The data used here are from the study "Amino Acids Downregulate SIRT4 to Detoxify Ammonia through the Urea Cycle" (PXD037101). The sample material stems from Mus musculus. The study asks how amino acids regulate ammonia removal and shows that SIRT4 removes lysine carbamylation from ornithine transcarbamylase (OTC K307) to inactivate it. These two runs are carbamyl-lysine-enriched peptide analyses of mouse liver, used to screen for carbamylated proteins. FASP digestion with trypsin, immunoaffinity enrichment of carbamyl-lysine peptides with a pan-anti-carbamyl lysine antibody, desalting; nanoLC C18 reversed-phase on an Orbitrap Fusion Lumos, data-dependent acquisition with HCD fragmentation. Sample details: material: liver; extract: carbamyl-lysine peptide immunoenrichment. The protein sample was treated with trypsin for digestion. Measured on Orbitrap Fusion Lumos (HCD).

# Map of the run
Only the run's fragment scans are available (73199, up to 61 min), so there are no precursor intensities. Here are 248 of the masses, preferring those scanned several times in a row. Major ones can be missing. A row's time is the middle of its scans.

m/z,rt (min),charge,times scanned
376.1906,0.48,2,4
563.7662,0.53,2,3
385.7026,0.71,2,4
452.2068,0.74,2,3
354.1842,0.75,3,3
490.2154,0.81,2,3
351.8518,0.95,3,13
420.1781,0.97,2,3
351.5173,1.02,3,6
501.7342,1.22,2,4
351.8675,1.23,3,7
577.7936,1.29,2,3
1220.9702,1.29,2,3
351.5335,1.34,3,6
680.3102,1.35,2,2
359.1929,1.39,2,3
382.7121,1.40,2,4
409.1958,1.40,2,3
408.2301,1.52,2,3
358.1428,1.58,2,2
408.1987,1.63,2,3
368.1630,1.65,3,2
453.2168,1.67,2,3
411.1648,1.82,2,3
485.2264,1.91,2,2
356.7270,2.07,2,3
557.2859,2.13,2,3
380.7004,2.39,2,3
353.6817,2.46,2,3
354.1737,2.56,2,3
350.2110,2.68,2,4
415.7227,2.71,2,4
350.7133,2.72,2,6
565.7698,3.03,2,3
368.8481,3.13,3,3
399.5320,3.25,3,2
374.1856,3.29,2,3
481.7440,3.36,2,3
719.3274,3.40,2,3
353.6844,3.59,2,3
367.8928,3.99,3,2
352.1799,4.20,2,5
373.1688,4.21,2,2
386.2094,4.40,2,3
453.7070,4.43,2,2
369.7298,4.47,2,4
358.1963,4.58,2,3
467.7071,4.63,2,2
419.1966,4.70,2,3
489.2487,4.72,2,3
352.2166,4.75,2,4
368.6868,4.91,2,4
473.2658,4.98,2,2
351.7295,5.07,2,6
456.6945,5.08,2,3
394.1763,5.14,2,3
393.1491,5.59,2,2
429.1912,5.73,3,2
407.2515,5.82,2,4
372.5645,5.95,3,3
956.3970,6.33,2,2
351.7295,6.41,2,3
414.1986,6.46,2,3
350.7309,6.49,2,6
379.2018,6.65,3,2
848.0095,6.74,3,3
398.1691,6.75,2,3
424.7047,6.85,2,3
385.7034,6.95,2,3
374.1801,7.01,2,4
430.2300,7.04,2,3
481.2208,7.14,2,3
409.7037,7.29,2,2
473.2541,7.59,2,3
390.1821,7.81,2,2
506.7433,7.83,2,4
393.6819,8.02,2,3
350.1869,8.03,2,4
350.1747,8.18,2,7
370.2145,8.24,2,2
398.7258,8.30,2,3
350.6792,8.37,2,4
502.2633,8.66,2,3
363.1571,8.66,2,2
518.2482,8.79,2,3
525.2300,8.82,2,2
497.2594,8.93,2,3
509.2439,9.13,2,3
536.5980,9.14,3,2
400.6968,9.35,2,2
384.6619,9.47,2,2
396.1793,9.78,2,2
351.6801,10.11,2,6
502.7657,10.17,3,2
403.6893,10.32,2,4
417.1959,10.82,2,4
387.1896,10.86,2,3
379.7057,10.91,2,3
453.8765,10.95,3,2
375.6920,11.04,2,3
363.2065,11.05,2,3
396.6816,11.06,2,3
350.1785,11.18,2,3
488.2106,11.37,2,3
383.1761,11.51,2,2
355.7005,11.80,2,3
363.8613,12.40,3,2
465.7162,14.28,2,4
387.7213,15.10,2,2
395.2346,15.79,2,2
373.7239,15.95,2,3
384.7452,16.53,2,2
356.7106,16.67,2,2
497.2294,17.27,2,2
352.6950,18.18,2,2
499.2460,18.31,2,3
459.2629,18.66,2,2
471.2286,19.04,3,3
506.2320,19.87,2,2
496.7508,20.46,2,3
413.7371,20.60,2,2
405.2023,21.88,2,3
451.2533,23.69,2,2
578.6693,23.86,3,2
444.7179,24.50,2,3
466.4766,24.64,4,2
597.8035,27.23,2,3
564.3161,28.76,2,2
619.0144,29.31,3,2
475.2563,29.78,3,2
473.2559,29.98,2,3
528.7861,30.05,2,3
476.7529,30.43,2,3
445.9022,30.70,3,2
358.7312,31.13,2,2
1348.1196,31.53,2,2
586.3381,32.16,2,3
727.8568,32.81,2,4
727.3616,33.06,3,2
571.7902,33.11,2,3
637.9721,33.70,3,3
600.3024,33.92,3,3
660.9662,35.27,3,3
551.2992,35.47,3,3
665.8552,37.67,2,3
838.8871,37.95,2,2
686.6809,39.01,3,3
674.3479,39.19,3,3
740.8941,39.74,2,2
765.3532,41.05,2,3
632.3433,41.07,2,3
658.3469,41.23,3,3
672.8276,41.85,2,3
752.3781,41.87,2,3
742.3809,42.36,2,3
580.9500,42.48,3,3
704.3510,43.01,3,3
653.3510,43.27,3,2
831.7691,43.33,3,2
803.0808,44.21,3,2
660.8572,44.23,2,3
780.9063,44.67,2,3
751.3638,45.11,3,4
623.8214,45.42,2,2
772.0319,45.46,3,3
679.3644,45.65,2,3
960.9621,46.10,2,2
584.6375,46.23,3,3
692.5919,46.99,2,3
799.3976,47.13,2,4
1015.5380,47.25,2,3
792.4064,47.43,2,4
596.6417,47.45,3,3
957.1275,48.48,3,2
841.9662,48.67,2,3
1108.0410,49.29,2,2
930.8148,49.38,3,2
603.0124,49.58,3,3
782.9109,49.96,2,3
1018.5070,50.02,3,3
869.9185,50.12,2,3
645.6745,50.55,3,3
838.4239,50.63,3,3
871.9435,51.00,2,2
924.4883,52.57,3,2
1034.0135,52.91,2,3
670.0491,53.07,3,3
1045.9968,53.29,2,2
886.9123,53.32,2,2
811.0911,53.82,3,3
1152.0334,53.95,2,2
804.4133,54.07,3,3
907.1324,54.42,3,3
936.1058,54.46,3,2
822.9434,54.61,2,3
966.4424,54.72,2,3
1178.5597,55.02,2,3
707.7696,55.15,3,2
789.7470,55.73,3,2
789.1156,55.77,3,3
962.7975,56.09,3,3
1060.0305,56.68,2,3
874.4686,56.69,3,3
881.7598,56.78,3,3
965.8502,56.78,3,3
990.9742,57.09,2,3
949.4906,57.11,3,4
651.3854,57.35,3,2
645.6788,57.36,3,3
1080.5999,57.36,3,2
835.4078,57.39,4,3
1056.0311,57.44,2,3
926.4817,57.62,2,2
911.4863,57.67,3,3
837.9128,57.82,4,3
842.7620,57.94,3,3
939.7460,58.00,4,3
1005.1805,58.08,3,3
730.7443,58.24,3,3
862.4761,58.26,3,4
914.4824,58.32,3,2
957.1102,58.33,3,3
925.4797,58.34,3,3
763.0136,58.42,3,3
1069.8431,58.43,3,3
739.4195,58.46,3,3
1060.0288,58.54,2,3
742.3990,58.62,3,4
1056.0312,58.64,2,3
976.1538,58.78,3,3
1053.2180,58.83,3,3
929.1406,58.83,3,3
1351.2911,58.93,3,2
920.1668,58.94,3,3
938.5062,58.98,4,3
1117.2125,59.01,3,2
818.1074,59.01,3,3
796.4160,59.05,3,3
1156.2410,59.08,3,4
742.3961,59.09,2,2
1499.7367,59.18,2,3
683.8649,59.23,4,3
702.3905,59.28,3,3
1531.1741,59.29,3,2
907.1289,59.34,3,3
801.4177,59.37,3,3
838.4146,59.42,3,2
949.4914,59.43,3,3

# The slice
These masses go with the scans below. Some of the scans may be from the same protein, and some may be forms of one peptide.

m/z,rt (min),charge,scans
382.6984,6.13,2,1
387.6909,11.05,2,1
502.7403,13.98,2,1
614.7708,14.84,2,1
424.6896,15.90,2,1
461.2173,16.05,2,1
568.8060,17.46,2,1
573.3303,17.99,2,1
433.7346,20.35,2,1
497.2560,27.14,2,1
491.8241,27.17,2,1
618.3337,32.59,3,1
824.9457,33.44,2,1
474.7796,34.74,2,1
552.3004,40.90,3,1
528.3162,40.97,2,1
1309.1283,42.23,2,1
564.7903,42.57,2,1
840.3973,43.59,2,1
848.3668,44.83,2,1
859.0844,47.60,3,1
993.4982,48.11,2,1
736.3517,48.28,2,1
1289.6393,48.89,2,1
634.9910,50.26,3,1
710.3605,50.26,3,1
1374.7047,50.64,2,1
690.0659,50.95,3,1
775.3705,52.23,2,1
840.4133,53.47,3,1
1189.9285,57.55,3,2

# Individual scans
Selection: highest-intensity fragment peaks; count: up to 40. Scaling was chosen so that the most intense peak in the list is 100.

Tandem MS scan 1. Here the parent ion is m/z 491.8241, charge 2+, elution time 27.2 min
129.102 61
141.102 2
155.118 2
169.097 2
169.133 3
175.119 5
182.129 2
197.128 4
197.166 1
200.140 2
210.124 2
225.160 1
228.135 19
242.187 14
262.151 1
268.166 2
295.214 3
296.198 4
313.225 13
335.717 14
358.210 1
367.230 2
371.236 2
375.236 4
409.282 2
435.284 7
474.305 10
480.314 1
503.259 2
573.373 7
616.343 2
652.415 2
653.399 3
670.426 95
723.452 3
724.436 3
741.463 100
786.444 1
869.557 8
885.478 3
Ranking:
1. IKAPVVLSR [very high]
Source protein: Urocanate hydratase (Uroc1, Q8VC12)
Matched peaks:
129.102 61 ?
141.102 2 internal AP-CO
155.118 2 ?
169.097 2 internal AP
169.133 3 ?
175.119 5 y1+
182.129 2 ?
197.128 4 b4-NH3++
197.166 1 ?
200.140 2 internal KA
210.124 2 ?
225.160 1 b2-NH3+
228.135 19 ?
242.187 14 b2+
262.151 1 y2+
268.166 2 internal APV
295.214 3 b3-H2O+
296.198 4 b3-NH3+
313.225 13 b3+
335.717 14 y6++
358.210 1 y3-NH3+
367.230 2 ?
371.236 2 y7++
375.236 4 y3+
409.282 2 internal PVVL
435.284 7 y8++
474.305 10 y4+
480.314 1 ?
503.259 2 ?
573.373 7 y5+
616.343 2 ?
652.415 2 y6-H2O+
653.399 3 y6-NH3+
670.426 95 y6+
723.452 3 y7-H2O+
724.436 3 y7-NH3+
741.463 100 y7+
786.444 1 ?
869.557 8 y8+
885.478 3 ?

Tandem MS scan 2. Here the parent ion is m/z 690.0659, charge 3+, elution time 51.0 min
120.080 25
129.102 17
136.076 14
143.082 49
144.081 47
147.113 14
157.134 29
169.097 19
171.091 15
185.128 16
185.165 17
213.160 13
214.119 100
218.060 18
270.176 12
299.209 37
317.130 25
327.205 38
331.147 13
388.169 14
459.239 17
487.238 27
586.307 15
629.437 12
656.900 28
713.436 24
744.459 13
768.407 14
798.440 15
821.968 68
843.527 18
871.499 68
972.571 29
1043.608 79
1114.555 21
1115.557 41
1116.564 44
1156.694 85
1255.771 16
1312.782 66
Ranking:
1. AAAIVGC(+57.02)IGVIAEVDKAALVK [very high]
Source protein: Urocanate hydratase (Uroc1, Q8VC12)
Matched peaks:
120.080 25 ?
129.102 17 y1-H2O+
136.076 14 ?
143.082 49 b2+
144.081 47 ?
147.113 14 y1+
157.134 29 internal AI-CO
169.097 19 ?
171.091 15 ?
185.128 16 internal AI
185.165 17 internal IV-CO
213.160 13 internal IV
214.119 100 b3+
218.060 18 internal GC(+57.02)
270.176 12 ?
299.209 37 a4+
317.130 25 internal VGC(+57.02)
327.205 38 b4+
331.147 13 ?
388.169 14 ?
459.239 17 ?
487.238 27 ?
586.307 15 ?
629.437 12 y6+
656.900 28 y13++
713.436 24 y14++
744.459 13 y7+
768.407 14 ?
798.440 15 ?
821.968 68 y16++
843.527 18 y8+
871.499 68 y17++
972.571 29 y9+
1043.608 79 y10+
1114.555 21 ?
1115.557 41 ?
1116.564 44 ?
1156.694 85 y11+
1255.771 16 y12+
1312.782 66 y13+

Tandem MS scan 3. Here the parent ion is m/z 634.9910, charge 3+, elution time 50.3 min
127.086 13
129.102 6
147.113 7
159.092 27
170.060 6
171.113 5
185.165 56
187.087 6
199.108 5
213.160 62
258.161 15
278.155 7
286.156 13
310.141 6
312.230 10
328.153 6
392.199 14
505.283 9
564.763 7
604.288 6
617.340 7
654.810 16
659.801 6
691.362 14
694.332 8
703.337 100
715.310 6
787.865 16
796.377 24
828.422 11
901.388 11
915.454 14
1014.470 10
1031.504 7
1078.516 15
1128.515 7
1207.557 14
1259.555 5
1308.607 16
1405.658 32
Ranking:
1. VLVWPTEYSHWINMK [very high]
Source protein: UDP-glucuronosyltransferase (Ugt2b1, Q8R084)
Matched peaks:
127.086 13 ?
129.102 6 y1-H2O+
147.113 7 y1+
159.092 27 imm. W
170.060 6 ?
171.113 5 internal PT-CO
185.165 56 a2+
187.087 6 ?
199.108 5 internal PT
213.160 62 b2+
258.161 15 internal VW-CO
278.155 7 y2+
286.156 13 internal VW
310.141 6 internal PTE-H2O
312.230 10 b3+
328.153 6 internal PTE
392.199 14 y3+
505.283 9 y4+
564.763 7 ?
604.288 6 y9++
617.340 7 ?
654.810 16 y10++
659.801 6 ?
691.362 14 y5+
694.332 8 y11-H2O++
703.337 100 y11++
715.310 6 internal PTEYSH
787.865 16 y12-NH3++
796.377 24 y12++
828.422 11 y6+
901.388 11 ?
915.454 14 y7+
1014.470 10 ?
1031.504 7 ?
1078.516 15 y8+
1128.515 7 ?
1207.557 14 y9+
1259.555 5 ?
1308.607 16 y10+
1405.658 32 y11+

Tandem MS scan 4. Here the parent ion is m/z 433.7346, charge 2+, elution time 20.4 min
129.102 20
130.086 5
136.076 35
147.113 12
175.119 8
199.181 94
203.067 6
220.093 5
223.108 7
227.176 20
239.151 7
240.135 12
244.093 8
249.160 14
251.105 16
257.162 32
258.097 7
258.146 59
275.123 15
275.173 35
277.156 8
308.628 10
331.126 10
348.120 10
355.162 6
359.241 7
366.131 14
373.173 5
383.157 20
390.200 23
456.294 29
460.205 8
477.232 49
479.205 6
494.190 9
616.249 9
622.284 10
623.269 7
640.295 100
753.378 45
Ranking:
1. ILYSDQK [very high]
Source protein: Urocanate hydratase (Uroc1, Q8VC12) (or a close relative)
Matched peaks:
129.102 20 y1-H2O+
130.086 5 y1-NH3+
136.076 35 imm. Y
147.113 12 y1+
175.119 8 ?
199.181 94 a2+
203.067 6 internal SD
220.093 5 ?
223.108 7 internal YS-CO
227.176 20 b2+
239.151 7 ?
240.135 12 ?
244.093 8 internal DQ
249.160 14 internal LY-CO
251.105 16 internal YS
257.162 32 y2-H2O+
258.097 7 ?
258.146 59 y2-NH3+
275.123 15 ?
275.173 35 y2+
277.156 8 internal LY
308.628 10 ?
331.126 10 internal SDQ
348.120 10 internal YSD-H2O
355.162 6 ?
359.241 7 ?
366.131 14 internal YSD
373.173 5 y3-NH3+
383.157 20 ?
390.200 23 y3+
456.294 29 ?
460.205 8 y4-NH3+
477.232 49 y4+
479.205 6 ?
494.190 9 internal YSDQ
616.249 9 ?
622.284 10 y5-H2O+
623.269 7 y5-NH3+
640.295 100 y5+
753.378 45 y6+

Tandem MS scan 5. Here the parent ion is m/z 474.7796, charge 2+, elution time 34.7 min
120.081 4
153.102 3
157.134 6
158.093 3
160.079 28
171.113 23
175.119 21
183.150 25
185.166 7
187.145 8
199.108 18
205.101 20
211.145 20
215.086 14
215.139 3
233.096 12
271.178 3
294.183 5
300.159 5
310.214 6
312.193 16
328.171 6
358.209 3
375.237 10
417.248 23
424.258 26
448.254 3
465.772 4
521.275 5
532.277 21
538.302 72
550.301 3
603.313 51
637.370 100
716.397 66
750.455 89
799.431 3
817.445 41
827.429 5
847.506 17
Ranking:
1. TPLVYSLR [very high]
Source protein: UDP-glucuronosyltransferase (Ugt2b1, Q8R084)
Matched peaks:
120.081 4 ?
153.102 3 ?
157.134 6 ?
158.093 3 y1-NH3+
160.079 28 ?
171.113 23 a2+
175.119 21 y1+
183.150 25 internal PL-CO
185.166 7 ?
187.145 8 ?
199.108 18 b2+
205.101 20 ?
211.145 20 internal PL
215.086 14 ?
215.139 3 ?
233.096 12 ?
271.178 3 y2-NH3+
294.183 5 b3-H2O+
300.159 5 ?
310.214 6 internal PLV
312.193 16 b3+
328.171 6 ?
358.209 3 y3-NH3+
375.237 10 y3+
417.248 23 ?
424.258 26 y7++
448.254 3 ?
465.772 4 p-H2O++
521.275 5 y4-NH3+
532.277 21 ?
538.302 72 y4+
550.301 3 ?
603.313 51 ?
637.370 100 y5+
716.397 66 ?
750.455 89 y6+
799.431 3 ?
817.445 41 ?
827.429 5 ?
847.506 17 y7+
Likely interfering peptide: MTLADIER (2+), giving b2+ 233.10, y3+ 417.25, y4+ 532.28, y5+ 603.31, y6+ 716.40, y7+ 817.45

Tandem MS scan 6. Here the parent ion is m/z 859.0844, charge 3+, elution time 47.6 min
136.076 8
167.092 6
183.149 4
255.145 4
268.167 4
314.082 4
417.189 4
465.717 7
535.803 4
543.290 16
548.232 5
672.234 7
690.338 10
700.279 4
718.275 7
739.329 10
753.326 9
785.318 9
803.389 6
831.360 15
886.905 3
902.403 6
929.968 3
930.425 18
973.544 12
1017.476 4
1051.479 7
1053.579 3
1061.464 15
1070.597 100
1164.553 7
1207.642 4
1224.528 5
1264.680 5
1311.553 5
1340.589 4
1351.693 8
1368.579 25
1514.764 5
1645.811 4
Ranking:
1. M(+15.99)T(-18.01)EEQTLVMYSGHPLGLFPSSPR [very low]
2. M(+15.99)TEEQT(-18.01)LVMYSGHPLGLFPSSPR [very low]
3. M(+15.99)TE(-18.01)EQTLVMYSGHPLGLFPSSPR [very low]
4. M(+15.99)TEE(-18.01)QTLVMYSGHPLGLFPSSPR [very low]
The doubt is over which residue is modified.
Source protein: Urocanate hydratase (Uroc1, Q8VC12)
Matched peaks, taking the likeliest candidate:
136.076 8 imm. Y
167.092 6 ?
183.149 4 ?
255.145 4 y2-NH3+
268.167 4 internal PLG
314.082 4 ?
417.189 4 ?
465.717 7 ?
535.803 4 y10++
543.290 16 y5+
548.232 5 ?
672.234 7 ?
690.338 10 ?
700.279 4 ?
718.275 7 b6+
739.329 10 ?
753.326 9 b13++
785.318 9 ?
803.389 6 ?
831.360 15 b7+
886.905 3 b16++
902.403 6 ?
929.968 3 ?
930.425 18 b8+
973.544 12 y9+
1017.476 4 ?
1051.479 7 ?
1053.579 3 y10-NH3+
1061.464 15 b9+
1070.597 100 y10+
1164.553 7 y21-NH3++
1207.642 4 y11+
1224.528 5 b10+
1264.680 5 y12+
1311.553 5 b11+
1340.589 4 a12+
1351.693 8 y13+
1368.579 25 b12+
1514.764 5 y14+
1645.811 4 y15+

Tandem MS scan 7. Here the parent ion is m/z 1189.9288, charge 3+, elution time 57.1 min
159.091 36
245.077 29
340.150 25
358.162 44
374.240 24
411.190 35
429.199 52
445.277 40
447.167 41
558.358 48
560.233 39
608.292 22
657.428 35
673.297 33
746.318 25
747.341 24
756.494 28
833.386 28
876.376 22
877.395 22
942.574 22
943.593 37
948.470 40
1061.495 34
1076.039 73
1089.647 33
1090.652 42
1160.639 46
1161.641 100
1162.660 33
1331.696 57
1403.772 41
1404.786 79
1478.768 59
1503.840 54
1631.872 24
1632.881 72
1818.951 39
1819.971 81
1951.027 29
Ranking: unknown

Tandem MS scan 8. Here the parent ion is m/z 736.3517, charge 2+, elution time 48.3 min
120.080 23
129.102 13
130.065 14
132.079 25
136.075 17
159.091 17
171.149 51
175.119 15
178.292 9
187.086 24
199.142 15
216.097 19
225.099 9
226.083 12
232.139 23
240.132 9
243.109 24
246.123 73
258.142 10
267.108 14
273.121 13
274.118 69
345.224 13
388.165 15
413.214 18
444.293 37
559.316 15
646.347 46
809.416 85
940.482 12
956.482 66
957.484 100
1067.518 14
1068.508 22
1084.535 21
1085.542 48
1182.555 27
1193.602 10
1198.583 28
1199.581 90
Ranking:
1. SWNQFYSDVLGR [very high]
Source protein: UDP-glucuronosyltransferase (Ugt2b1, Q8R084)
Matched peaks:
120.080 23 imm. F
129.102 13 ?
130.065 14 ?
132.079 25 ?
136.075 17 imm. Y
159.091 17 imm. W
171.149 51 ?
175.119 15 y1+
178.292 9 ?
187.086 24 ?
199.142 15 ?
216.097 19 ?
225.099 9 ?
226.083 12 ?
232.139 23 y2+
240.132 9 ?
243.109 24 internal NQ
246.123 73 a2+
258.142 10 ?
267.108 14 ?
273.121 13 ?
274.118 69 b2+
345.224 13 y3+
388.165 15 b3+
413.214 18 ?
444.293 37 y4+
559.316 15 y5+
646.347 46 y6+
809.416 85 y7+
940.482 12 ?
956.482 66 y8+
957.484 100 ?
1067.518 14 y9-NH3+
1068.508 22 ?
1084.535 21 y9+
1085.542 48 ?
1182.555 27 ?
1193.602 10 ?
1198.583 28 y10+
1199.581 90 ?

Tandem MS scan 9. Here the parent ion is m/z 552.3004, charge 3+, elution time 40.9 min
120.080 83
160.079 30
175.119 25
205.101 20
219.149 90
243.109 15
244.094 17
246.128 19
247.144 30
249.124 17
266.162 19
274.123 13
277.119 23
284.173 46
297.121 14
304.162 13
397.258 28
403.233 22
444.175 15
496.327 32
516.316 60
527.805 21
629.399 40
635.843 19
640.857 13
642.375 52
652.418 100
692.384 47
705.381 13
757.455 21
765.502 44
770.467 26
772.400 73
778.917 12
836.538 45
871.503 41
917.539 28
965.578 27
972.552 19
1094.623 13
Ranking:
1. VFEANEEALGVVLHK [very high]
Source protein: Mitochondrial import inner membrane translocase subunit TIM44 (Timm44, O35857)
Matched peaks:
120.080 83 imm. F
160.079 30 ?
175.119 25 ?
205.101 20 ?
219.149 90 a2+
243.109 15 ?
244.094 17 internal NE
246.128 19 ?
247.144 30 b2+
249.124 17 internal FE-CO
266.162 19 y2-H2O+
274.123 13 ?
277.119 23 internal FE
284.173 46 y2+
297.121 14 ?
304.162 13 ?
397.258 28 y3+
403.233 22 ?
444.175 15 internal EANE
496.327 32 y4+
516.316 60 ?
527.805 21 ?
629.399 40 ?
635.843 19 ?
640.857 13 ?
642.375 52 ?
652.418 100 y6+
692.384 47 ?
705.381 13 ?
757.455 21 ?
765.502 44 y7+
770.467 26 ?
772.400 73 ?
778.917 12 ?
836.538 45 y8+
871.503 41 ?
917.539 28 ?
965.578 27 y9+
972.552 19 ?
1094.623 13 y10+

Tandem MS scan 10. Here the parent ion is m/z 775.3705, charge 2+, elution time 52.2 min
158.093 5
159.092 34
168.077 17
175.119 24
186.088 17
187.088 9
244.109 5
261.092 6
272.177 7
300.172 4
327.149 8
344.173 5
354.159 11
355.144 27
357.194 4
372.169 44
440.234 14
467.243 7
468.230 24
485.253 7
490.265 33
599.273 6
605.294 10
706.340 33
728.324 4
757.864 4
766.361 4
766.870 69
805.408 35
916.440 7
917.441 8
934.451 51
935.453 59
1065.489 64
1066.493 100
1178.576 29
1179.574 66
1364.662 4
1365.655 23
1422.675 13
Ranking:
1. QGWLMEVTDSLDR [very high]
Source protein: Urocanate hydratase (Uroc1, Q8VC12)
Matched peaks:
158.093 5 a2+
159.092 34 imm. W
168.077 17 b2-H2O+
175.119 24 y1+
186.088 17 b2+
187.088 9 ?
244.109 5 internal GW
261.092 6 internal ME
272.177 7 internal WL-CO
300.172 4 internal WL
327.149 8 ?
344.173 5 a3+
354.159 11 b3-H2O+
355.144 27 b3-NH3+
357.194 4 internal GWL
372.169 44 b3+
440.234 14 ?
467.243 7 b4-H2O+
468.230 24 b4-NH3+
485.253 7 b4+
490.265 33 y4+
599.273 6 b5-NH3+
605.294 10 y5+
706.340 33 y6+
728.324 4 ?
757.864 4 ?
766.361 4 p-H2O++
766.870 69 ?
805.408 35 y7+
916.440 7 y8-H2O+
917.441 8 ?
934.451 51 y8+
935.453 59 y8+ iso1
1065.489 64 y9+
1066.493 100 ?
1178.576 29 y10+
1179.574 66 ?
1364.662 4 y11+
1365.655 23 ?
1422.675 13 ?

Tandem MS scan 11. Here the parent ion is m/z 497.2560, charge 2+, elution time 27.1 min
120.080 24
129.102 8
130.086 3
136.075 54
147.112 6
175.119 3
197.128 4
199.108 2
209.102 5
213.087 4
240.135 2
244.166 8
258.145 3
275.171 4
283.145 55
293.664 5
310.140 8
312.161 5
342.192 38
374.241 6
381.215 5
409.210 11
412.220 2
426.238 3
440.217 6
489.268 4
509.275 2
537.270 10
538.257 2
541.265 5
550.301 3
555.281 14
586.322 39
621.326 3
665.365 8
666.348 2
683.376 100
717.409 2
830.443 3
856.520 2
Ranking:
1. YFPPDVQK [very high]
Source protein: Urocanate hydratase (Uroc1, Q8VC12)
Matched peaks:
120.080 24 imm. F
129.102 8 y1-H2O+
130.086 3 y1-NH3+
136.075 54 imm. Y
147.112 6 y1+
175.119 3 ?
197.128 4 ?
199.108 2 ?
209.102 5 ?
213.087 4 internal PD
240.135 2 ?
244.166 8 ?
258.145 3 y2-NH3+
275.171 4 y2+
283.145 55 a2+
293.664 5 y5++
310.140 8 internal PPD
312.161 5 ?
342.192 38 y6++
374.241 6 y3+
381.215 5 ?
409.210 11 internal PPDV
412.220 2 ?
426.238 3 ?
440.217 6 internal PDVQ
489.268 4 y4+
509.275 2 ?
537.270 10 internal PPDVQ
538.257 2 ?
541.265 5 ?
550.301 3 ?
555.281 14 ?
586.322 39 y5+
621.326 3 ?
665.365 8 y6-H2O+
666.348 2 y6-NH3+
683.376 100 y6+
717.409 2 ?
830.443 3 y7+
856.520 2 ?

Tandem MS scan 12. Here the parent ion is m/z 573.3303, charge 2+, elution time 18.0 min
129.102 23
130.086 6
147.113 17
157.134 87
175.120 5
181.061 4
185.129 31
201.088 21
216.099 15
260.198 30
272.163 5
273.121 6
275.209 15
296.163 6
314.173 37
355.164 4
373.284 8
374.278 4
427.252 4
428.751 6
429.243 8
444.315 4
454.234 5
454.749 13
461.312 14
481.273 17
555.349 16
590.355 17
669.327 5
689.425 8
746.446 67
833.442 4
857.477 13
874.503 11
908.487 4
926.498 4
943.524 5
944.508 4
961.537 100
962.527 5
Ranking:
1. AISQGVESVKK [very high]
Source protein: Mitochondrial import inner membrane translocase subunit TIM44 (Timm44, O35857)
Matched peaks:
129.102 23 y1-H2O+
130.086 6 y1-NH3+
147.113 17 y1+
157.134 87 a2+
175.120 5 ?
181.061 4 ?
185.129 31 b2+
201.088 21 ?
216.099 15 internal SQ
260.198 30 ?
272.163 5 b3+
273.121 6 internal SQG
275.209 15 y2+
296.163 6 ?
314.173 37 ?
355.164 4 ?
373.284 8 ?
374.278 4 y3+
427.252 4 ?
428.751 6 y8-H2O++
429.243 8 y8-NH3++
444.315 4 ?
454.234 5 ?
454.749 13 ?
461.312 14 y4+
481.273 17 y9++
555.349 16 ?
590.355 17 y5+
669.327 5 ?
689.425 8 y6+
746.446 67 y7+
833.442 4 ?
857.477 13 y8-NH3+
874.503 11 y8+
908.487 4 ?
926.498 4 ?
943.524 5 y9-H2O+
944.508 4 y9-NH3+
961.537 100 y9+
962.527 5 ?

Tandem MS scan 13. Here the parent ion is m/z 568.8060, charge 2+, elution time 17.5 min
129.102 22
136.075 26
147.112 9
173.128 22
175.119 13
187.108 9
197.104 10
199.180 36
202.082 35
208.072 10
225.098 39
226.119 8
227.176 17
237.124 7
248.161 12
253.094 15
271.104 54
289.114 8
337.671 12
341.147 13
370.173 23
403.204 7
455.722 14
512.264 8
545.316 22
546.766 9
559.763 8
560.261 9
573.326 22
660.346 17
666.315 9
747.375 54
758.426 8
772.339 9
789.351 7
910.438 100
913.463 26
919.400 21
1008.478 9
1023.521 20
Against scan 4, the neutral mass is about 270.14 Da heavier. Recurring here: scan 4's b2+. Shifted by that mass: that scan's y2+ to 545.32 (y4+ here), y3+ to 660.35 (y5+ here), y4+ to 747.38 (y6+ here), y5+ to 910.44 (y7+ here), y6+ to 1023.52 (y8+ here).
Ranking:
1. ILYSDQK(+57.02)GR [moderate]
Source protein: Urocanate hydratase (Uroc1, Q8VC12), if the peptide is right
Matched peaks:
129.102 22 ?
136.075 26 imm. Y
147.112 9 ?
173.128 22 ?
175.119 13 y1+
187.108 9 ?
197.104 10 ?
199.180 36 a2+
202.082 35 ?
208.072 10 ?
225.098 39 ?
226.119 8 ?
227.176 17 b2+
237.124 7 ?
248.161 12 ?
253.094 15 ?
271.104 54 ?
289.114 8 ?
337.671 12 ?
341.147 13 ?
370.173 23 ?
403.204 7 ?
455.722 14 y7++
512.264 8 y8++
545.316 22 y4+
546.766 9 ?
559.763 8 ?
560.261 9 ?
573.326 22 ?
660.346 17 y5+
666.315 9 ?
747.375 54 y6+
758.426 8 ?
772.339 9 ?
789.351 7 ?
910.438 100 y7+
913.463 26 ?
919.400 21 ?
1008.478 9 ?
1023.521 20 y8+

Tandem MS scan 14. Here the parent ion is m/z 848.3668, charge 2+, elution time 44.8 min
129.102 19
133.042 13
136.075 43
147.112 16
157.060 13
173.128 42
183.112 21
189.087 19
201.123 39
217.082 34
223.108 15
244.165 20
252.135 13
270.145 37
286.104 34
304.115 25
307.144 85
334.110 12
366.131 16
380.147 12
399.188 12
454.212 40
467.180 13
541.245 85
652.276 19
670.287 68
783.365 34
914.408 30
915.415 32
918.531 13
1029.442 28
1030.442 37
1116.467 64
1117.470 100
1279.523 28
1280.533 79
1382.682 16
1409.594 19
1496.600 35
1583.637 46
Ranking:
1. ISSEYSDMIESFC(+57.02)K [very high]
Source protein: UDP-glucuronosyltransferase (Ugt2b1, Q8R084)
Matched peaks:
129.102 19 y1-H2O+
133.042 13 imm. C(cam)
136.075 43 imm. Y
147.112 16 y1+
157.060 13 ?
173.128 42 a2+
183.112 21 b2-H2O+
189.087 19 internal SE-CO
201.123 39 b2+
217.082 34 internal SE
223.108 15 ?
244.165 20 ?
252.135 13 ?
270.145 37 b3-H2O+
286.104 34 internal SSE-H2O
304.115 25 internal SSE
307.144 85 y2+
334.110 12 ?
366.131 16 internal YSD
380.147 12 internal SEY
399.188 12 b4-H2O+
454.212 40 y3+
467.180 13 internal SSEY
541.245 85 y4+
652.276 19 y5-H2O+
670.287 68 y5+
783.365 34 y6+
914.408 30 y7+
915.415 32 y7+ iso1
918.531 13 ?
1029.442 28 y8+
1030.442 37 ?
1116.467 64 y9+
1117.470 100 ?
1279.523 28 y10+
1280.533 79 ?
1382.682 16 ?
1409.594 19 ?
1496.600 35 ?
1583.637 46 ?

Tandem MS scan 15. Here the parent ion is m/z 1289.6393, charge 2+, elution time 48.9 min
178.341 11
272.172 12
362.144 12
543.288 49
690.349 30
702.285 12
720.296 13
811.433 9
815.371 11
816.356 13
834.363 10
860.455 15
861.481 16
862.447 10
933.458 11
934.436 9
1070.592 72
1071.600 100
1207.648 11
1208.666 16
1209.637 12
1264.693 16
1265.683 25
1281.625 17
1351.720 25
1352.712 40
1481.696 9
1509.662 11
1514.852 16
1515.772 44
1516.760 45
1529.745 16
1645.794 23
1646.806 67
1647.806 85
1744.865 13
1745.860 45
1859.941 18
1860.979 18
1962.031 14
Ranking:
1. MTEEQTLVMYSGHPLGLFPSSPR isolated at M+1 [high]
Source protein: Urocanate hydratase (Uroc1, Q8VC12)
Matched peaks:
178.341 11 ?
272.172 12 y2+
362.144 12 b3+
543.288 49 y5+
690.349 30 y6+
702.285 12 b6-H2O+
720.296 13 b6+
811.433 9 ?
815.371 11 b7-H2O+
816.356 13 b7-NH3+
834.363 10 ?
860.455 15 y8+
861.481 16 ?
862.447 10 ?
933.458 11 ?
934.436 9 ?
1070.592 72 y10+
1071.600 100 y10+ iso1
1207.648 11 y11+
1208.666 16 ?
1209.637 12 ?
1264.693 16 y12+
1265.683 25 ?
1281.625 17 ?
1351.720 25 y13+
1352.712 40 y13+ iso1
1481.696 9 ?
1509.662 11 ?
1514.852 16 ?
1515.772 44 ?
1516.760 45 ?
1529.745 16 ?
1645.794 23 y15+
1646.806 67 y15+ iso1
1647.806 85 y15+ iso2
1744.865 13 y16+
1745.860 45 y16+ iso1
1859.941 18 ?
1860.979 18 ?
1962.031 14 ?

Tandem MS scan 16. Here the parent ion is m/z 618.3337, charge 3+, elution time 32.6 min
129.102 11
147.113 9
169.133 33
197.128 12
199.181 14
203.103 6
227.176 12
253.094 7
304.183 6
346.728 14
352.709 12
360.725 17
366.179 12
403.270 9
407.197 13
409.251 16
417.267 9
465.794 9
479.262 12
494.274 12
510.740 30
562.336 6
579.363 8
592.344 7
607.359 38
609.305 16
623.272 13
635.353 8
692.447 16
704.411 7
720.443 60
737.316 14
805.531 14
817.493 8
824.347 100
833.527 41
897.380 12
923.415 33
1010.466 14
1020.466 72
Ranking:
1. LKDHLLIPVSNSEMEK [very high]
Source protein: N(G),N(G)-dimethylarginine dimethylaminohydrolase 1 (Ddah1, Q9CWS0)
Matched peaks:
129.102 11 y1-H2O+
147.113 9 y1+
169.133 33 internal PV-CO
197.128 12 internal PV
199.181 14 internal LL-CO
203.103 6 ?
227.176 12 internal LL
253.094 7 internal DH
304.183 6 b5++
346.728 14 ?
352.709 12 ?
360.725 17 b6++
366.179 12 internal DHL
403.270 9 ?
407.197 13 y3+
409.251 16 ?
417.267 9 b7++
465.794 9 b8++
479.262 12 internal DHLL
494.274 12 b4+
510.740 30 y9++
562.336 6 ?
579.363 8 a5+
592.344 7 ?
607.359 38 b5+
609.305 16 ?
623.272 13 y5+
635.353 8 ?
692.447 16 a6+
704.411 7 ?
720.443 60 b6+
737.316 14 y6+
805.531 14 a7+
817.493 8 ?
824.347 100 y7+
833.527 41 b7+
897.380 12 ?
923.415 33 y8+
1010.466 14 ?
1020.466 72 y9+

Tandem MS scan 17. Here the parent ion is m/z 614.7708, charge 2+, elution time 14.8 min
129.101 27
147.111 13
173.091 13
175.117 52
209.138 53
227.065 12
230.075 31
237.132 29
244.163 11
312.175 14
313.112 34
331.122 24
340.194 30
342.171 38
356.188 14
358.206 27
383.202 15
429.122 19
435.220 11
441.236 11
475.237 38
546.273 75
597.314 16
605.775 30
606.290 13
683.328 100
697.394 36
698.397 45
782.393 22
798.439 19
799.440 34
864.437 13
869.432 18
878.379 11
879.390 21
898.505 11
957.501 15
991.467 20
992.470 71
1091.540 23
Ranking:
1. EDDSVHAYHR [very high]
Source protein: Endonuclease G, mitochondrial (Endog, O08600)
Matched peaks:
129.101 27 ?
147.111 13 ?
173.091 13 ?
175.117 52 y1+
209.138 53 ?
227.065 12 b2-H2O+
230.075 31 ?
237.132 29 ?
244.163 11 ?
312.175 14 y2+
313.112 34 ?
331.122 24 ?
340.194 30 ?
342.171 38 y5++
356.188 14 ?
358.206 27 ?
383.202 15 ?
429.122 19 b4-H2O+
435.220 11 y7++
441.236 11 ?
475.237 38 y3+
546.273 75 y4+
597.314 16 ?
605.775 30 ?
606.290 13 ?
683.328 100 y5+
697.394 36 ?
698.397 45 ?
782.393 22 y6+
798.439 19 ?
799.440 34 ?
864.437 13 ?
869.432 18 y7+
878.379 11 ?
879.390 21 ?
898.505 11 ?
957.501 15 ?
991.467 20 ?
992.470 71 ?
1091.540 23 ?

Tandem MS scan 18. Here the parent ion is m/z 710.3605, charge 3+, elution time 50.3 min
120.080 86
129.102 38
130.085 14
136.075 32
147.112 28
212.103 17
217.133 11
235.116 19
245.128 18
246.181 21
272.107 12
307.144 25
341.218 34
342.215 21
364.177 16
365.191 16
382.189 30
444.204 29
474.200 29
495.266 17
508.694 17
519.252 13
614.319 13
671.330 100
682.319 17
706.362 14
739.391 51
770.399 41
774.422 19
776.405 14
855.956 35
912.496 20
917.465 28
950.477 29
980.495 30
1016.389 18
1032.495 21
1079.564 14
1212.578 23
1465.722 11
Ranking:
1. FPHPFLPNFDFVGGLHC(+57.02)K [high]
Source protein: UDP-glucuronosyltransferase (Ugt2b1, Q8R084)
Matched peaks:
120.080 86 imm. F
129.102 38 y1-H2O+
130.085 14 y1-NH3+
136.075 32 ?
147.112 28 y1+
212.103 17 internal PN
217.133 11 a2+
235.116 19 ?
245.128 18 b2+
246.181 21 ?
272.107 12 ?
307.144 25 y2+
341.218 34 ?
342.215 21 ?
364.177 16 b3-H2O+
365.191 16 internal GGLH
382.189 30 b3+
444.204 29 y3+
474.200 29 internal PNFD
495.266 17 ?
508.694 17 ?
519.252 13 ?
614.319 13 y5+
671.330 100 y6+
682.319 17 ?
706.362 14 ?
739.391 51 b6+
770.399 41 y7+
774.422 19 ?
776.405 14 ?
855.956 35 ?
912.496 20 ?
917.465 28 y8+
950.477 29 b8+
980.495 30 ?
1016.389 18 ?
1032.495 21 y9+
1079.564 14 b9-H2O+
1212.578 23 b10+
1465.722 11 ?

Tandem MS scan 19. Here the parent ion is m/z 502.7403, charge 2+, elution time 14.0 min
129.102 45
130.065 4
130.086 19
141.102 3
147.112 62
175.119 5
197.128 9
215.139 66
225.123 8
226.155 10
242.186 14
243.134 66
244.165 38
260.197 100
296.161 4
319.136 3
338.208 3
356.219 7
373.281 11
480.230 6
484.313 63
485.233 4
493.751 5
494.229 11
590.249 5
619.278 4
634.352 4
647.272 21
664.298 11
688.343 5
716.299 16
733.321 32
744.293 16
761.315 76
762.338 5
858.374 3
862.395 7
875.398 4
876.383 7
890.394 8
Ranking:
1. RC(+57.02)WSGNPK [very high]
Source protein: Urocanate hydratase (Uroc1, Q8VC12)
Matched peaks:
129.102 45 y1-H2O+
130.065 4 ?
130.086 19 y1-NH3+
141.102 3 ?
147.112 62 y1+
175.119 5 ?
197.128 9 ?
215.139 66 ?
225.123 8 ?
226.155 10 y2-H2O+
242.186 14 ?
243.134 66 ?
244.165 38 y2+
260.197 100 ?
296.161 4 ?
319.136 3 ?
338.208 3 ?
356.219 7 ?
373.281 11 ?
480.230 6 ?
484.313 63 ?
485.233 4 y5-NH3+
493.751 5 ?
494.229 11 p-NH3++
590.249 5 b4+
619.278 4 a5+
634.352 4 ?
647.272 21 b5+
664.298 11 ?
688.343 5 y6+
716.299 16 ?
733.321 32 a6+
744.293 16 b6-NH3+
761.315 76 b6+
762.338 5 ?
858.374 3 b7+
862.395 7 ?
875.398 4 ?
876.383 7 ?
890.394 8 ?

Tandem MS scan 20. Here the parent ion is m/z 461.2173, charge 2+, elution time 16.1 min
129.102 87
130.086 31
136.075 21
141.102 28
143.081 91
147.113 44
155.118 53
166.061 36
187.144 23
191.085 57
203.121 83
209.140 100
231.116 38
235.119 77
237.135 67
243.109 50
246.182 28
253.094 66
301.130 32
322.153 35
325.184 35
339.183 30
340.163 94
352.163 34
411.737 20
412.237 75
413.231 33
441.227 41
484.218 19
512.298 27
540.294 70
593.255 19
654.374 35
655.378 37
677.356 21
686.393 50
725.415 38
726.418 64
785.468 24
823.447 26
Ranking: no confident match

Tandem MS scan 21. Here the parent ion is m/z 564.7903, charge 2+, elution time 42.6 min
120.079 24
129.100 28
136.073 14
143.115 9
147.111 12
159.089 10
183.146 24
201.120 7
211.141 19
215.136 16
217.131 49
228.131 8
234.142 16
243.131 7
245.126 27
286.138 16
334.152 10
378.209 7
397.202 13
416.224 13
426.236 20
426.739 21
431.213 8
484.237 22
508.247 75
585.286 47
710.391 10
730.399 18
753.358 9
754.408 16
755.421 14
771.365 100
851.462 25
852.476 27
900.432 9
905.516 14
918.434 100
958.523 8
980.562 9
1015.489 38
Ranking:
1. LPFWTSYSK [very high]
Source protein: UDP-glucuronosyltransferase (Ugt2b1, Q8R084)
Matched peaks:
120.079 24 imm. F
129.100 28 y1-H2O+
136.073 14 imm. Y
143.115 9 ?
147.111 12 y1+
159.089 10 imm. W
183.146 24 a2+
201.120 7 ?
211.141 19 b2+
215.136 16 ?
217.131 49 internal PF-CO
228.131 8 ?
234.142 16 y2+
243.131 7 ?
245.126 27 internal PF
286.138 16 ?
334.152 10 internal FW
378.209 7 ?
397.202 13 y3+
416.224 13 ?
426.236 20 ?
426.739 21 ?
431.213 8 ?
484.237 22 y4+
508.247 75 y8++
585.286 47 y5+
710.391 10 ?
730.399 18 ?
753.358 9 y6-H2O+
754.408 16 ?
755.421 14 ?
771.365 100 y6+
851.462 25 ?
852.476 27 ?
900.432 9 y7-H2O+
905.516 14 ?
918.434 100 y7+
958.523 8 ?
980.562 9 ?
1015.489 38 y8+

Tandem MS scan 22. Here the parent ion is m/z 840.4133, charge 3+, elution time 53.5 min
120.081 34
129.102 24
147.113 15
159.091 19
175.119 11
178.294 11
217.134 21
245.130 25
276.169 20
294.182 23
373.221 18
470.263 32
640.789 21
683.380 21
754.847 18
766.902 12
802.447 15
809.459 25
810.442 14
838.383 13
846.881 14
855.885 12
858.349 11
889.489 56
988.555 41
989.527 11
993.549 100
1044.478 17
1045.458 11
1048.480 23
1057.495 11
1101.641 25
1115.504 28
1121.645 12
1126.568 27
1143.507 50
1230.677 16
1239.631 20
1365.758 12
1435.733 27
Ranking:
1. WC(+57.02)ERPEWVHLDTTPFASLFK [high]
Source protein: Glucose-6-phosphatase catalytic subunit 1 (G6pc1, P35576)
Matched peaks:
120.081 34 imm. F
129.102 24 y1-H2O+
147.113 15 y1+
159.091 19 imm. W
175.119 11 ?
178.294 11 ?
217.134 21 internal PF-CO
245.130 25 internal PF
276.169 20 ?
294.182 23 y2+
373.221 18 ?
470.263 32 ?
640.789 21 b9++
683.380 21 ?
754.847 18 b11++
766.902 12 ?
802.447 15 ?
809.459 25 y7+
810.442 14 ?
838.383 13 ?
846.881 14 b13-H2O++
855.885 12 b13++
858.349 11 b6+
889.489 56 ?
988.555 41 ?
989.527 11 ?
993.549 100 y9-H2O+
1044.478 17 ?
1045.458 11 ?
1048.480 23 b17-NH3++
1057.495 11 ?
1101.641 25 ?
1115.504 28 ?
1121.645 12 ?
1126.568 27 y10+
1143.507 50 b8+
1230.677 16 ?
1239.631 20 ?
1365.758 12 ?
1435.733 27 ?

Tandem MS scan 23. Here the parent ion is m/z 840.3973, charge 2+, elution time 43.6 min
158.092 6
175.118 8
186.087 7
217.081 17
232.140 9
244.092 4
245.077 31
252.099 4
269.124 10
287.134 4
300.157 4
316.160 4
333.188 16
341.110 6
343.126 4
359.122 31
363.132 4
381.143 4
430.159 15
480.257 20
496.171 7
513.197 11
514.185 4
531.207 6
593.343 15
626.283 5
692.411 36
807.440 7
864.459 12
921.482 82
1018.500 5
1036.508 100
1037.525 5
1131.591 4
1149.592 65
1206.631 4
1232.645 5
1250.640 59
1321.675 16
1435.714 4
Ranking:
1. DENATLDGGDVLFTGR [very high]
Source protein: N(G),N(G)-dimethylarginine dimethylaminohydrolase 1 (Ddah1, Q9CWS0)
Matched peaks:
158.092 6 y1-NH3+
175.118 8 y1+
186.087 7 internal NA
217.081 17 a2+
232.140 9 y2+
244.092 4 internal EN
245.077 31 b2+
252.099 4 ?
269.124 10 internal NAT-H2O
287.134 4 internal NAT
300.157 4 ?
316.160 4 y3-NH3+
333.188 16 y3+
341.110 6 b3-H2O+
343.126 4 ?
359.122 31 b3+
363.132 4 ?
381.143 4 ?
430.159 15 b4+
480.257 20 y4+
496.171 7 ?
513.197 11 b5-H2O+
514.185 4 ?
531.207 6 b5+
593.343 15 y5+
626.283 5 b6-H2O+
692.411 36 y6+
807.440 7 y7+
864.459 12 y8+
921.482 82 y9+
1018.500 5 y10-H2O+
1036.508 100 y10+
1037.525 5 ?
1131.591 4 y11-H2O+
1149.592 65 y11+
1206.631 4 ?
1232.645 5 ?
1250.640 59 y12+
1321.675 16 y13+
1435.714 4 y14+

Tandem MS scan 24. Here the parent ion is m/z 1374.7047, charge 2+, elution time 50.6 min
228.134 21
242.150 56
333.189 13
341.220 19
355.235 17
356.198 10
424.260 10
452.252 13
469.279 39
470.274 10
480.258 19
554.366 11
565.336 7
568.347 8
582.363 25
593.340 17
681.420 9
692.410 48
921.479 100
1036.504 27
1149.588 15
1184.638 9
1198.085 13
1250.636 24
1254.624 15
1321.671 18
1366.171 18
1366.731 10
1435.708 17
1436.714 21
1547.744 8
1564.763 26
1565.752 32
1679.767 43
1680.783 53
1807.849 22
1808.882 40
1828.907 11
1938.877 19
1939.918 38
Relative to scan 23, this peptide measures about 1068.61 Da heavier. Recurring here: that scan's y5+, y6+, y9+, y10+, y11+, y12+, y13+ and y14+.
Ranking:
1. LQLNIVEMKDENATLDGGDVLFTGR [very high]
Source protein: N(G),N(G)-dimethylarginine dimethylaminohydrolase 1 (Ddah1, Q9CWS0)
Matched peaks:
228.134 21 internal LN
242.150 56 b2+
333.189 13 y3+
341.220 19 internal LNI
355.235 17 b3+
356.198 10 ?
424.260 10 ?
452.252 13 b4-NH3+
469.279 39 b4+
470.274 10 ?
480.258 19 y4+
554.366 11 a5+
565.336 7 b5-NH3+
568.347 8 ?
582.363 25 b5+
593.340 17 y5+
681.420 9 b6+
692.410 48 y6+
921.479 100 y9+
1036.504 27 y10+
1149.588 15 y11+
1184.638 9 b10+
1198.085 13 ?
1250.636 24 y12+
1254.624 15 ?
1321.671 18 y13+
1366.171 18 p-NH3++
1366.731 10 ?
1435.708 17 y14+
1436.714 21 y14+ iso1
1547.744 8 y15-NH3+
1564.763 26 y15+
1565.752 32 ?
1679.767 43 y16+
1680.783 53 y16+ iso1
1807.849 22 ?
1808.882 40 ?
1828.907 11 ?
1938.877 19 ?
1939.918 38 ?

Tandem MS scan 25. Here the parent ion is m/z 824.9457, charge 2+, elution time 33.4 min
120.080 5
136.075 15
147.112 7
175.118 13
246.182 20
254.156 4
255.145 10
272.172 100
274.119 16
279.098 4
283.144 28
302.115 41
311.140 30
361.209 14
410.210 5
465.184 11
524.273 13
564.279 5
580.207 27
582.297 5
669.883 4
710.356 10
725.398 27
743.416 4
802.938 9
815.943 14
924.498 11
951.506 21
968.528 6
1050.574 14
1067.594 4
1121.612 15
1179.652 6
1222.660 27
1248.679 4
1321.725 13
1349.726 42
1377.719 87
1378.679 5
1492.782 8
Ranking:
1. YFVTAVSRPGLGEPR [very high]
Source protein: H-2 class I histocompatibility antigen, K-B alpha chain (H2-K1, P01901)
Matched peaks:
120.080 5 imm. F
136.075 15 imm. Y
147.112 7 ?
175.118 13 y1+
246.182 20 ?
254.156 4 ?
255.145 10 y2-NH3+
272.172 100 y2+
274.119 16 ?
279.098 4 ?
283.144 28 a2+
302.115 41 ?
311.140 30 b2+
361.209 14 ?
410.210 5 b3+
465.184 11 ?
524.273 13 ?
564.279 5 b5-H2O+
580.207 27 ?
582.297 5 b5+
669.883 4 y13++
710.356 10 ?
725.398 27 y7+
743.416 4 y14++
802.938 9 ?
815.943 14 p-H2O++
924.498 11 b8+
951.506 21 y9-NH3+
968.528 6 y9+
1050.574 14 y10-NH3+
1067.594 4 y10+
1121.612 15 y11-NH3+
1179.652 6 ?
1222.660 27 y12-NH3+
1248.679 4 b12+
1321.725 13 y13-NH3+
1349.726 42 a13+
1377.719 87 b13+
1378.679 5 ?
1492.782 8 ?

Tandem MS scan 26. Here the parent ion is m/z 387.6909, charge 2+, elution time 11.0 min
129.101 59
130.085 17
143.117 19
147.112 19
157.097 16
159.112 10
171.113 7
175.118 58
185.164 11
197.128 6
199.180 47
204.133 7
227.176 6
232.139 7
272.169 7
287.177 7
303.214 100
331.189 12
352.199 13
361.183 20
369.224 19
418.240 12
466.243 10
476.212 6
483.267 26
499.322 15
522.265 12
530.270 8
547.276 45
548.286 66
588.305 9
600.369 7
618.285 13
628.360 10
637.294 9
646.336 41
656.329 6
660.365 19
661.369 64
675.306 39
Ranking:
1. VGAADEGR [very high]
Source protein: Alanine--tRNA ligase, mitochondrial (Aars2, Q14CH7)
Matched peaks:
129.101 59 a2+
130.085 17 ?
143.117 19 ?
147.112 19 ?
157.097 16 b2+
159.112 10 ?
171.113 7 ?
175.118 58 y1+
185.164 11 ?
197.128 6 ?
199.180 47 ?
204.133 7 ?
227.176 6 ?
232.139 7 y2+
272.169 7 ?
287.177 7 ?
303.214 100 ?
331.189 12 ?
352.199 13 ?
361.183 20 y3+
369.224 19 ?
418.240 12 ?
466.243 10 ?
476.212 6 y4+
483.267 26 ?
499.322 15 ?
522.265 12 ?
530.270 8 ?
547.276 45 ?
548.286 66 ?
588.305 9 ?
600.369 7 ?
618.285 13 y6+
628.360 10 ?
637.294 9 ?
646.336 41 ?
656.329 6 ?
660.365 19 ?
661.369 64 ?
675.306 39 y7+

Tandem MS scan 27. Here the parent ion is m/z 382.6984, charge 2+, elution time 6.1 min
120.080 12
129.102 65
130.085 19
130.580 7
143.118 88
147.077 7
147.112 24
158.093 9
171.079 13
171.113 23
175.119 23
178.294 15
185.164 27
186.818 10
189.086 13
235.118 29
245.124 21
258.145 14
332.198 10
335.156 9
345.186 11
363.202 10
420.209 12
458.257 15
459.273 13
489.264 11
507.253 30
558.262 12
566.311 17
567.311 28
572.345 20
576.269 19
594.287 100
Ranking:
1. GLSGSTSR [high]
Source protein: Pleckstrin homology domain-containing family A member 7 (Plekha7, Q3UIL6)
Matched peaks:
120.080 12 ?
129.102 65 ?
130.085 19 ?
130.580 7 ?
143.118 88 a2+
147.077 7 ?
147.112 24 ?
158.093 9 y1-NH3+
171.079 13 ?
171.113 23 b2+
175.119 23 y1+
178.294 15 ?
185.164 27 ?
186.818 10 ?
189.086 13 internal ST
235.118 29 ?
245.124 21 y2-NH3+
258.145 14 b3+
332.198 10 ?
335.156 9 ?
345.186 11 y3-H2O+
363.202 10 y3+
420.209 12 ?
458.257 15 ?
459.273 13 ?
489.264 11 ?
507.253 30 y5+
558.262 12 ?
566.311 17 ?
567.311 28 ?
572.345 20 ?
576.269 19 y6-H2O+
594.287 100 y6+

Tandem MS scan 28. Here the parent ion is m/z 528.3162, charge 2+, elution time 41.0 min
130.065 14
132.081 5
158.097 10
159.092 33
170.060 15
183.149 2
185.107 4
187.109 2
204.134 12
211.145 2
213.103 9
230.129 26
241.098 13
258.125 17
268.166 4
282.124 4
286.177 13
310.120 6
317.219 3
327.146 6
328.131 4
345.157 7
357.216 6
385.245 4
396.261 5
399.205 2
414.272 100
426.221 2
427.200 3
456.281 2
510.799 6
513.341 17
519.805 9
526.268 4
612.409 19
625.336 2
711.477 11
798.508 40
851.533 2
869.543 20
Ranking:
1. WASVVVPLGK [very high]
Source protein: H-2 class I histocompatibility antigen, K-B alpha chain (H2-K1, P01901) (or a close relative)
Matched peaks:
130.065 14 ?
132.081 5 ?
158.097 10 ?
159.092 33 imm. W
170.060 15 ?
183.149 2 internal PL-CO
185.107 4 ?
187.109 2 y2-NH3+
204.134 12 y2+
211.145 2 internal PL
213.103 9 ?
230.129 26 a2+
241.098 13 ?
258.125 17 b2+
268.166 4 internal PLG
282.124 4 ?
286.177 13 internal SVV
310.120 6 ?
317.219 3 y3+
327.146 6 b3-H2O+
328.131 4 ?
345.157 7 b3+
357.216 6 internal ASVV
385.245 4 internal SVVV
396.261 5 y4-H2O+
399.205 2 ?
414.272 100 y4+
426.221 2 ?
427.200 3 ?
456.281 2 ?
510.799 6 ?
513.341 17 y5+
519.805 9 p-NH3++
526.268 4 ?
612.409 19 y6+
625.336 2 ?
711.477 11 y7+
798.508 40 y8+
851.533 2 y9-H2O+
869.543 20 y9+

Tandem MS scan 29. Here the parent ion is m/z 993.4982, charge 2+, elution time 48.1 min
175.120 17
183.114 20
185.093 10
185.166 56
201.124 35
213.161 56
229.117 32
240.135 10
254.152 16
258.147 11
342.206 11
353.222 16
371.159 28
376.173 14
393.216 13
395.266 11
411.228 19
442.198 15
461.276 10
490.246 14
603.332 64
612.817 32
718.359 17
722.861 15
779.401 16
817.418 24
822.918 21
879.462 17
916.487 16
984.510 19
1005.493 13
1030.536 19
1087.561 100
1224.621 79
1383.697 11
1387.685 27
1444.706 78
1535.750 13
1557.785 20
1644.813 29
Ranking:
1. EVLSLGYHGNVVDLWER [high]
Source protein: Urocanate hydratase (Uroc1, Q8VC12)
Matched peaks:
175.120 17 y1+
183.114 20 ?
185.093 10 ?
185.166 56 internal VL-CO
201.124 35 a2+
213.161 56 internal VL
229.117 32 b2+
240.135 10 internal SLG-H2O
254.152 16 ?
258.147 11 internal SLG
342.206 11 b3+
353.222 16 ?
371.159 28 ?
376.173 14 ?
393.216 13 ?
395.266 11 ?
411.228 19 b4-H2O+
442.198 15 ?
461.276 10 ?
490.246 14 y3+
603.332 64 y4+
612.817 32 y10++
718.359 17 y5+
722.861 15 y12++
779.401 16 y13++
817.418 24 y6+
822.918 21 y14++
879.462 17 y15++
916.487 16 y7+
984.510 19 p-H2O++
1005.493 13 ?
1030.536 19 y8+
1087.561 100 y9+
1224.621 79 y10+
1383.697 11 b13+
1387.685 27 y11+
1444.706 78 y12+
1535.750 13 ?
1557.785 20 y13+
1644.813 29 y14+

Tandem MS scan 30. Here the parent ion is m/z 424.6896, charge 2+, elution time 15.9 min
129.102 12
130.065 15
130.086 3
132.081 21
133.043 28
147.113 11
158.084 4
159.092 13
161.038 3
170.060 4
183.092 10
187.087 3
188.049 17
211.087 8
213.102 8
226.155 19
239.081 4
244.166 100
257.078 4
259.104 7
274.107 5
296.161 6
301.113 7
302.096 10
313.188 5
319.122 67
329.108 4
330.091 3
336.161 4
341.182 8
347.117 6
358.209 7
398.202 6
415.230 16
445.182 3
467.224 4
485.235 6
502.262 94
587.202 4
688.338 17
Relative to scan 19, this peptide measures about 156.10 Da lighter. The peaks in common include scan 19's y1+, y2+ and y6+.
Ranking:
1. C(+57.02)WSGNPK [very high]
Source protein: Urocanate hydratase (Uroc1, Q8VC12)
Matched peaks:
129.102 12 y1-H2O+
130.065 15 ?
130.086 3 y1-NH3+
132.081 21 ?
133.043 28 a1+
147.113 11 y1+
158.084 4 ?
159.092 13 imm. W
161.038 3 ?
170.060 4 ?
183.092 10 ?
187.087 3 ?
188.049 17 ?
211.087 8 ?
213.102 8 ?
226.155 19 y2-H2O+
239.081 4 ?
244.166 100 y2+
257.078 4 ?
259.104 7 internal SGN
274.107 5 ?
296.161 6 ?
301.113 7 ?
302.096 10 ?
313.188 5 ?
319.122 67 a2+
329.108 4 b2-H2O+
330.091 3 ?
336.161 4 y6-NH3++
341.182 8 y3-NH3+
347.117 6 b2+
358.209 7 y3+
398.202 6 y4-NH3+
415.230 16 y4+
445.182 3 internal WSGN
467.224 4 ?
485.235 6 y5-NH3+
502.262 94 y5+
587.202 4 b5-H2O+
688.338 17 y6+

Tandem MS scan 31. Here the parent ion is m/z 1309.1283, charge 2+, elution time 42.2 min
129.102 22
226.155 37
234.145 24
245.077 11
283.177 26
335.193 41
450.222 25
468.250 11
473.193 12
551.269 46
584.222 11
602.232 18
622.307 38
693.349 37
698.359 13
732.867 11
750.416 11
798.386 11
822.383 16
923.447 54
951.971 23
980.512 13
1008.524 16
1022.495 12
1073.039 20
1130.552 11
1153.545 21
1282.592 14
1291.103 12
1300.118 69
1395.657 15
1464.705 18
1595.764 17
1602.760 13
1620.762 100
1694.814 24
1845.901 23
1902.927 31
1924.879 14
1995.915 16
Ranking:
1. EVEDELGPKPQLEMVTEAATDTSK [very high]
Source protein: Lon protease homolog, mitochondrial (Lonp1, Q8CGK3)
Matched peaks:
129.102 22 y1-H2O+
226.155 37 internal PK
234.145 24 y2+
245.077 11 internal ED
283.177 26 internal GPK
335.193 41 y3+
450.222 25 y4+
468.250 11 internal PQLE
473.193 12 b4+
551.269 46 y5+
584.222 11 b5-H2O+
602.232 18 b5+
622.307 38 y6+
693.349 37 y7+
698.359 13 internal PQLEMV
732.867 11 b13++
750.416 11 ?
798.386 11 b14++
822.383 16 y8+
923.447 54 y9+
951.971 23 y18++
980.512 13 ?
1008.524 16 y19++
1022.495 12 y10+
1073.039 20 y20++
1130.552 11 y21++
1153.545 21 y11+
1282.592 14 y12+
1291.103 12 ?
1300.118 69 p-H2O++
1395.657 15 y13+
1464.705 18 b13+
1595.764 17 b14+
1602.760 13 y15-H2O+
1620.762 100 y15+
1694.814 24 b15+
1845.901 23 y17+
1902.927 31 y18+
1924.879 14 ?
1995.915 16 ?

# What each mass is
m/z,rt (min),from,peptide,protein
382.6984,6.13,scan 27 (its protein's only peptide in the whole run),GLSGSTSR,Plekha7 (rests on one peptide)
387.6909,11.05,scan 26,VGAADEGR,Aars2
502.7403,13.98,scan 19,RC(+57.02)WSGNPK,Uroc1
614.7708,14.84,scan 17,EDDSVHAYHR,Endog
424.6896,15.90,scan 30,C(+57.02)WSGNPK,Uroc1
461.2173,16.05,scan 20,no label,-
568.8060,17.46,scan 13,ILYSDQK(+57.02)GR (uncertain),"Uroc1, if the peptide is right"
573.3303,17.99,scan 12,AISQGVESVKK,Timm44
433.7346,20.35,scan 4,ILYSDQK,Uroc1 (or a close relative)
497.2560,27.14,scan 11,YFPPDVQK,Uroc1
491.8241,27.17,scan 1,IKAPVVLSR,Uroc1
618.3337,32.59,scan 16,LKDHLLIPVSNSEMEK,Ddah1
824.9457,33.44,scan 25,YFVTAVSRPGLGEPR,H2-K1
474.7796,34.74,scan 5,TPLVYSLR,Ugt2b1
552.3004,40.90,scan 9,VFEANEEALGVVLHK,Timm44
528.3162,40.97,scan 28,WASVVVPLGK,H2-K1 (or a close relative)
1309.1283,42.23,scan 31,EVEDELGPKPQLEMVTEAATDTSK,Lonp1
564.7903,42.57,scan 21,LPFWTSYSK,Ugt2b1
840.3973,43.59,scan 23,DENATLDGGDVLFTGR,Ddah1
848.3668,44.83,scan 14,ISSEYSDMIESFC(+57.02)K,Ugt2b1
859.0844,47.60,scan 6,M(+15.99)T(-18.01)EEQTLVMYSGHPLGLFPSSPR (site uncertain),Uroc1
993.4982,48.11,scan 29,EVLSLGYHGNVVDLWER,Uroc1
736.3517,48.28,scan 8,SWNQFYSDVLGR,Ugt2b1
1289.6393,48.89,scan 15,MTEEQTLVMYSGHPLGLFPSSPR isolated at M+1,Uroc1
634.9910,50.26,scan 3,VLVWPTEYSHWINMK,Ugt2b1
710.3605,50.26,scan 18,FPHPFLPNFDFVGGLHC(+57.02)K,Ugt2b1
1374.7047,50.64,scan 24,LQLNIVEMKDENATLDGGDVLFTGR,Ddah1
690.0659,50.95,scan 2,AAAIVGC(+57.02)IGVIAEVDKAALVK,Uroc1
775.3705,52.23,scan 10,QGWLMEVTDSLDR,Uroc1
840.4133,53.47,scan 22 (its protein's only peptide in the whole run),WC(+57.02)ERPEWVHLDTTPFASLFK,G6pc1 (rests on one peptide)
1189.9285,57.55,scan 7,no label,-

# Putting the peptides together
- Scans 1, 2, 4, 6, 10, 11, 15, 19, 29 and 30: 9 peptides of Urocanate hydratase (Uroc1, Q8VC12). These scans cover residues 51-58, 148-170, 259-279, 283-295, 308-324, 511-517, 535-543 and 634-641 of its 676 residues. 1 of the peptides could also come from a close relative. Scan 13 may belong here too.
- Scans 3, 5, 8, 14, 18 and 21: 6 peptides of UDP-glucuronosyltransferase (Ugt2b1, Q8R084). These scans cover residues 26-40, 104-112, 116-129, 167-174, 232-243 and 267-284 of its 529 residues.
- Scans 9 and 12: 2 peptides of Mitochondrial import inner membrane translocase subunit TIM44 (Timm44, O35857). These scans cover residues 178-188 and 223-237 of its 452 residues.
- Scans 16, 23 and 24: 3 peptides of N(G),N(G)-dimethylarginine dimethylaminohydrolase 1 (Ddah1, Q9CWS0). These scans cover residues 112-136 and 252-267 of its 285 residues.
- Scans 25 and 28: 2 peptides of H-2 class I histocompatibility antigen, K-B alpha chain (H2-K1, P01901). These scans cover residues 28-42 and 265-274 of its 369 residues. 1 of the peptides could also come from a close relative.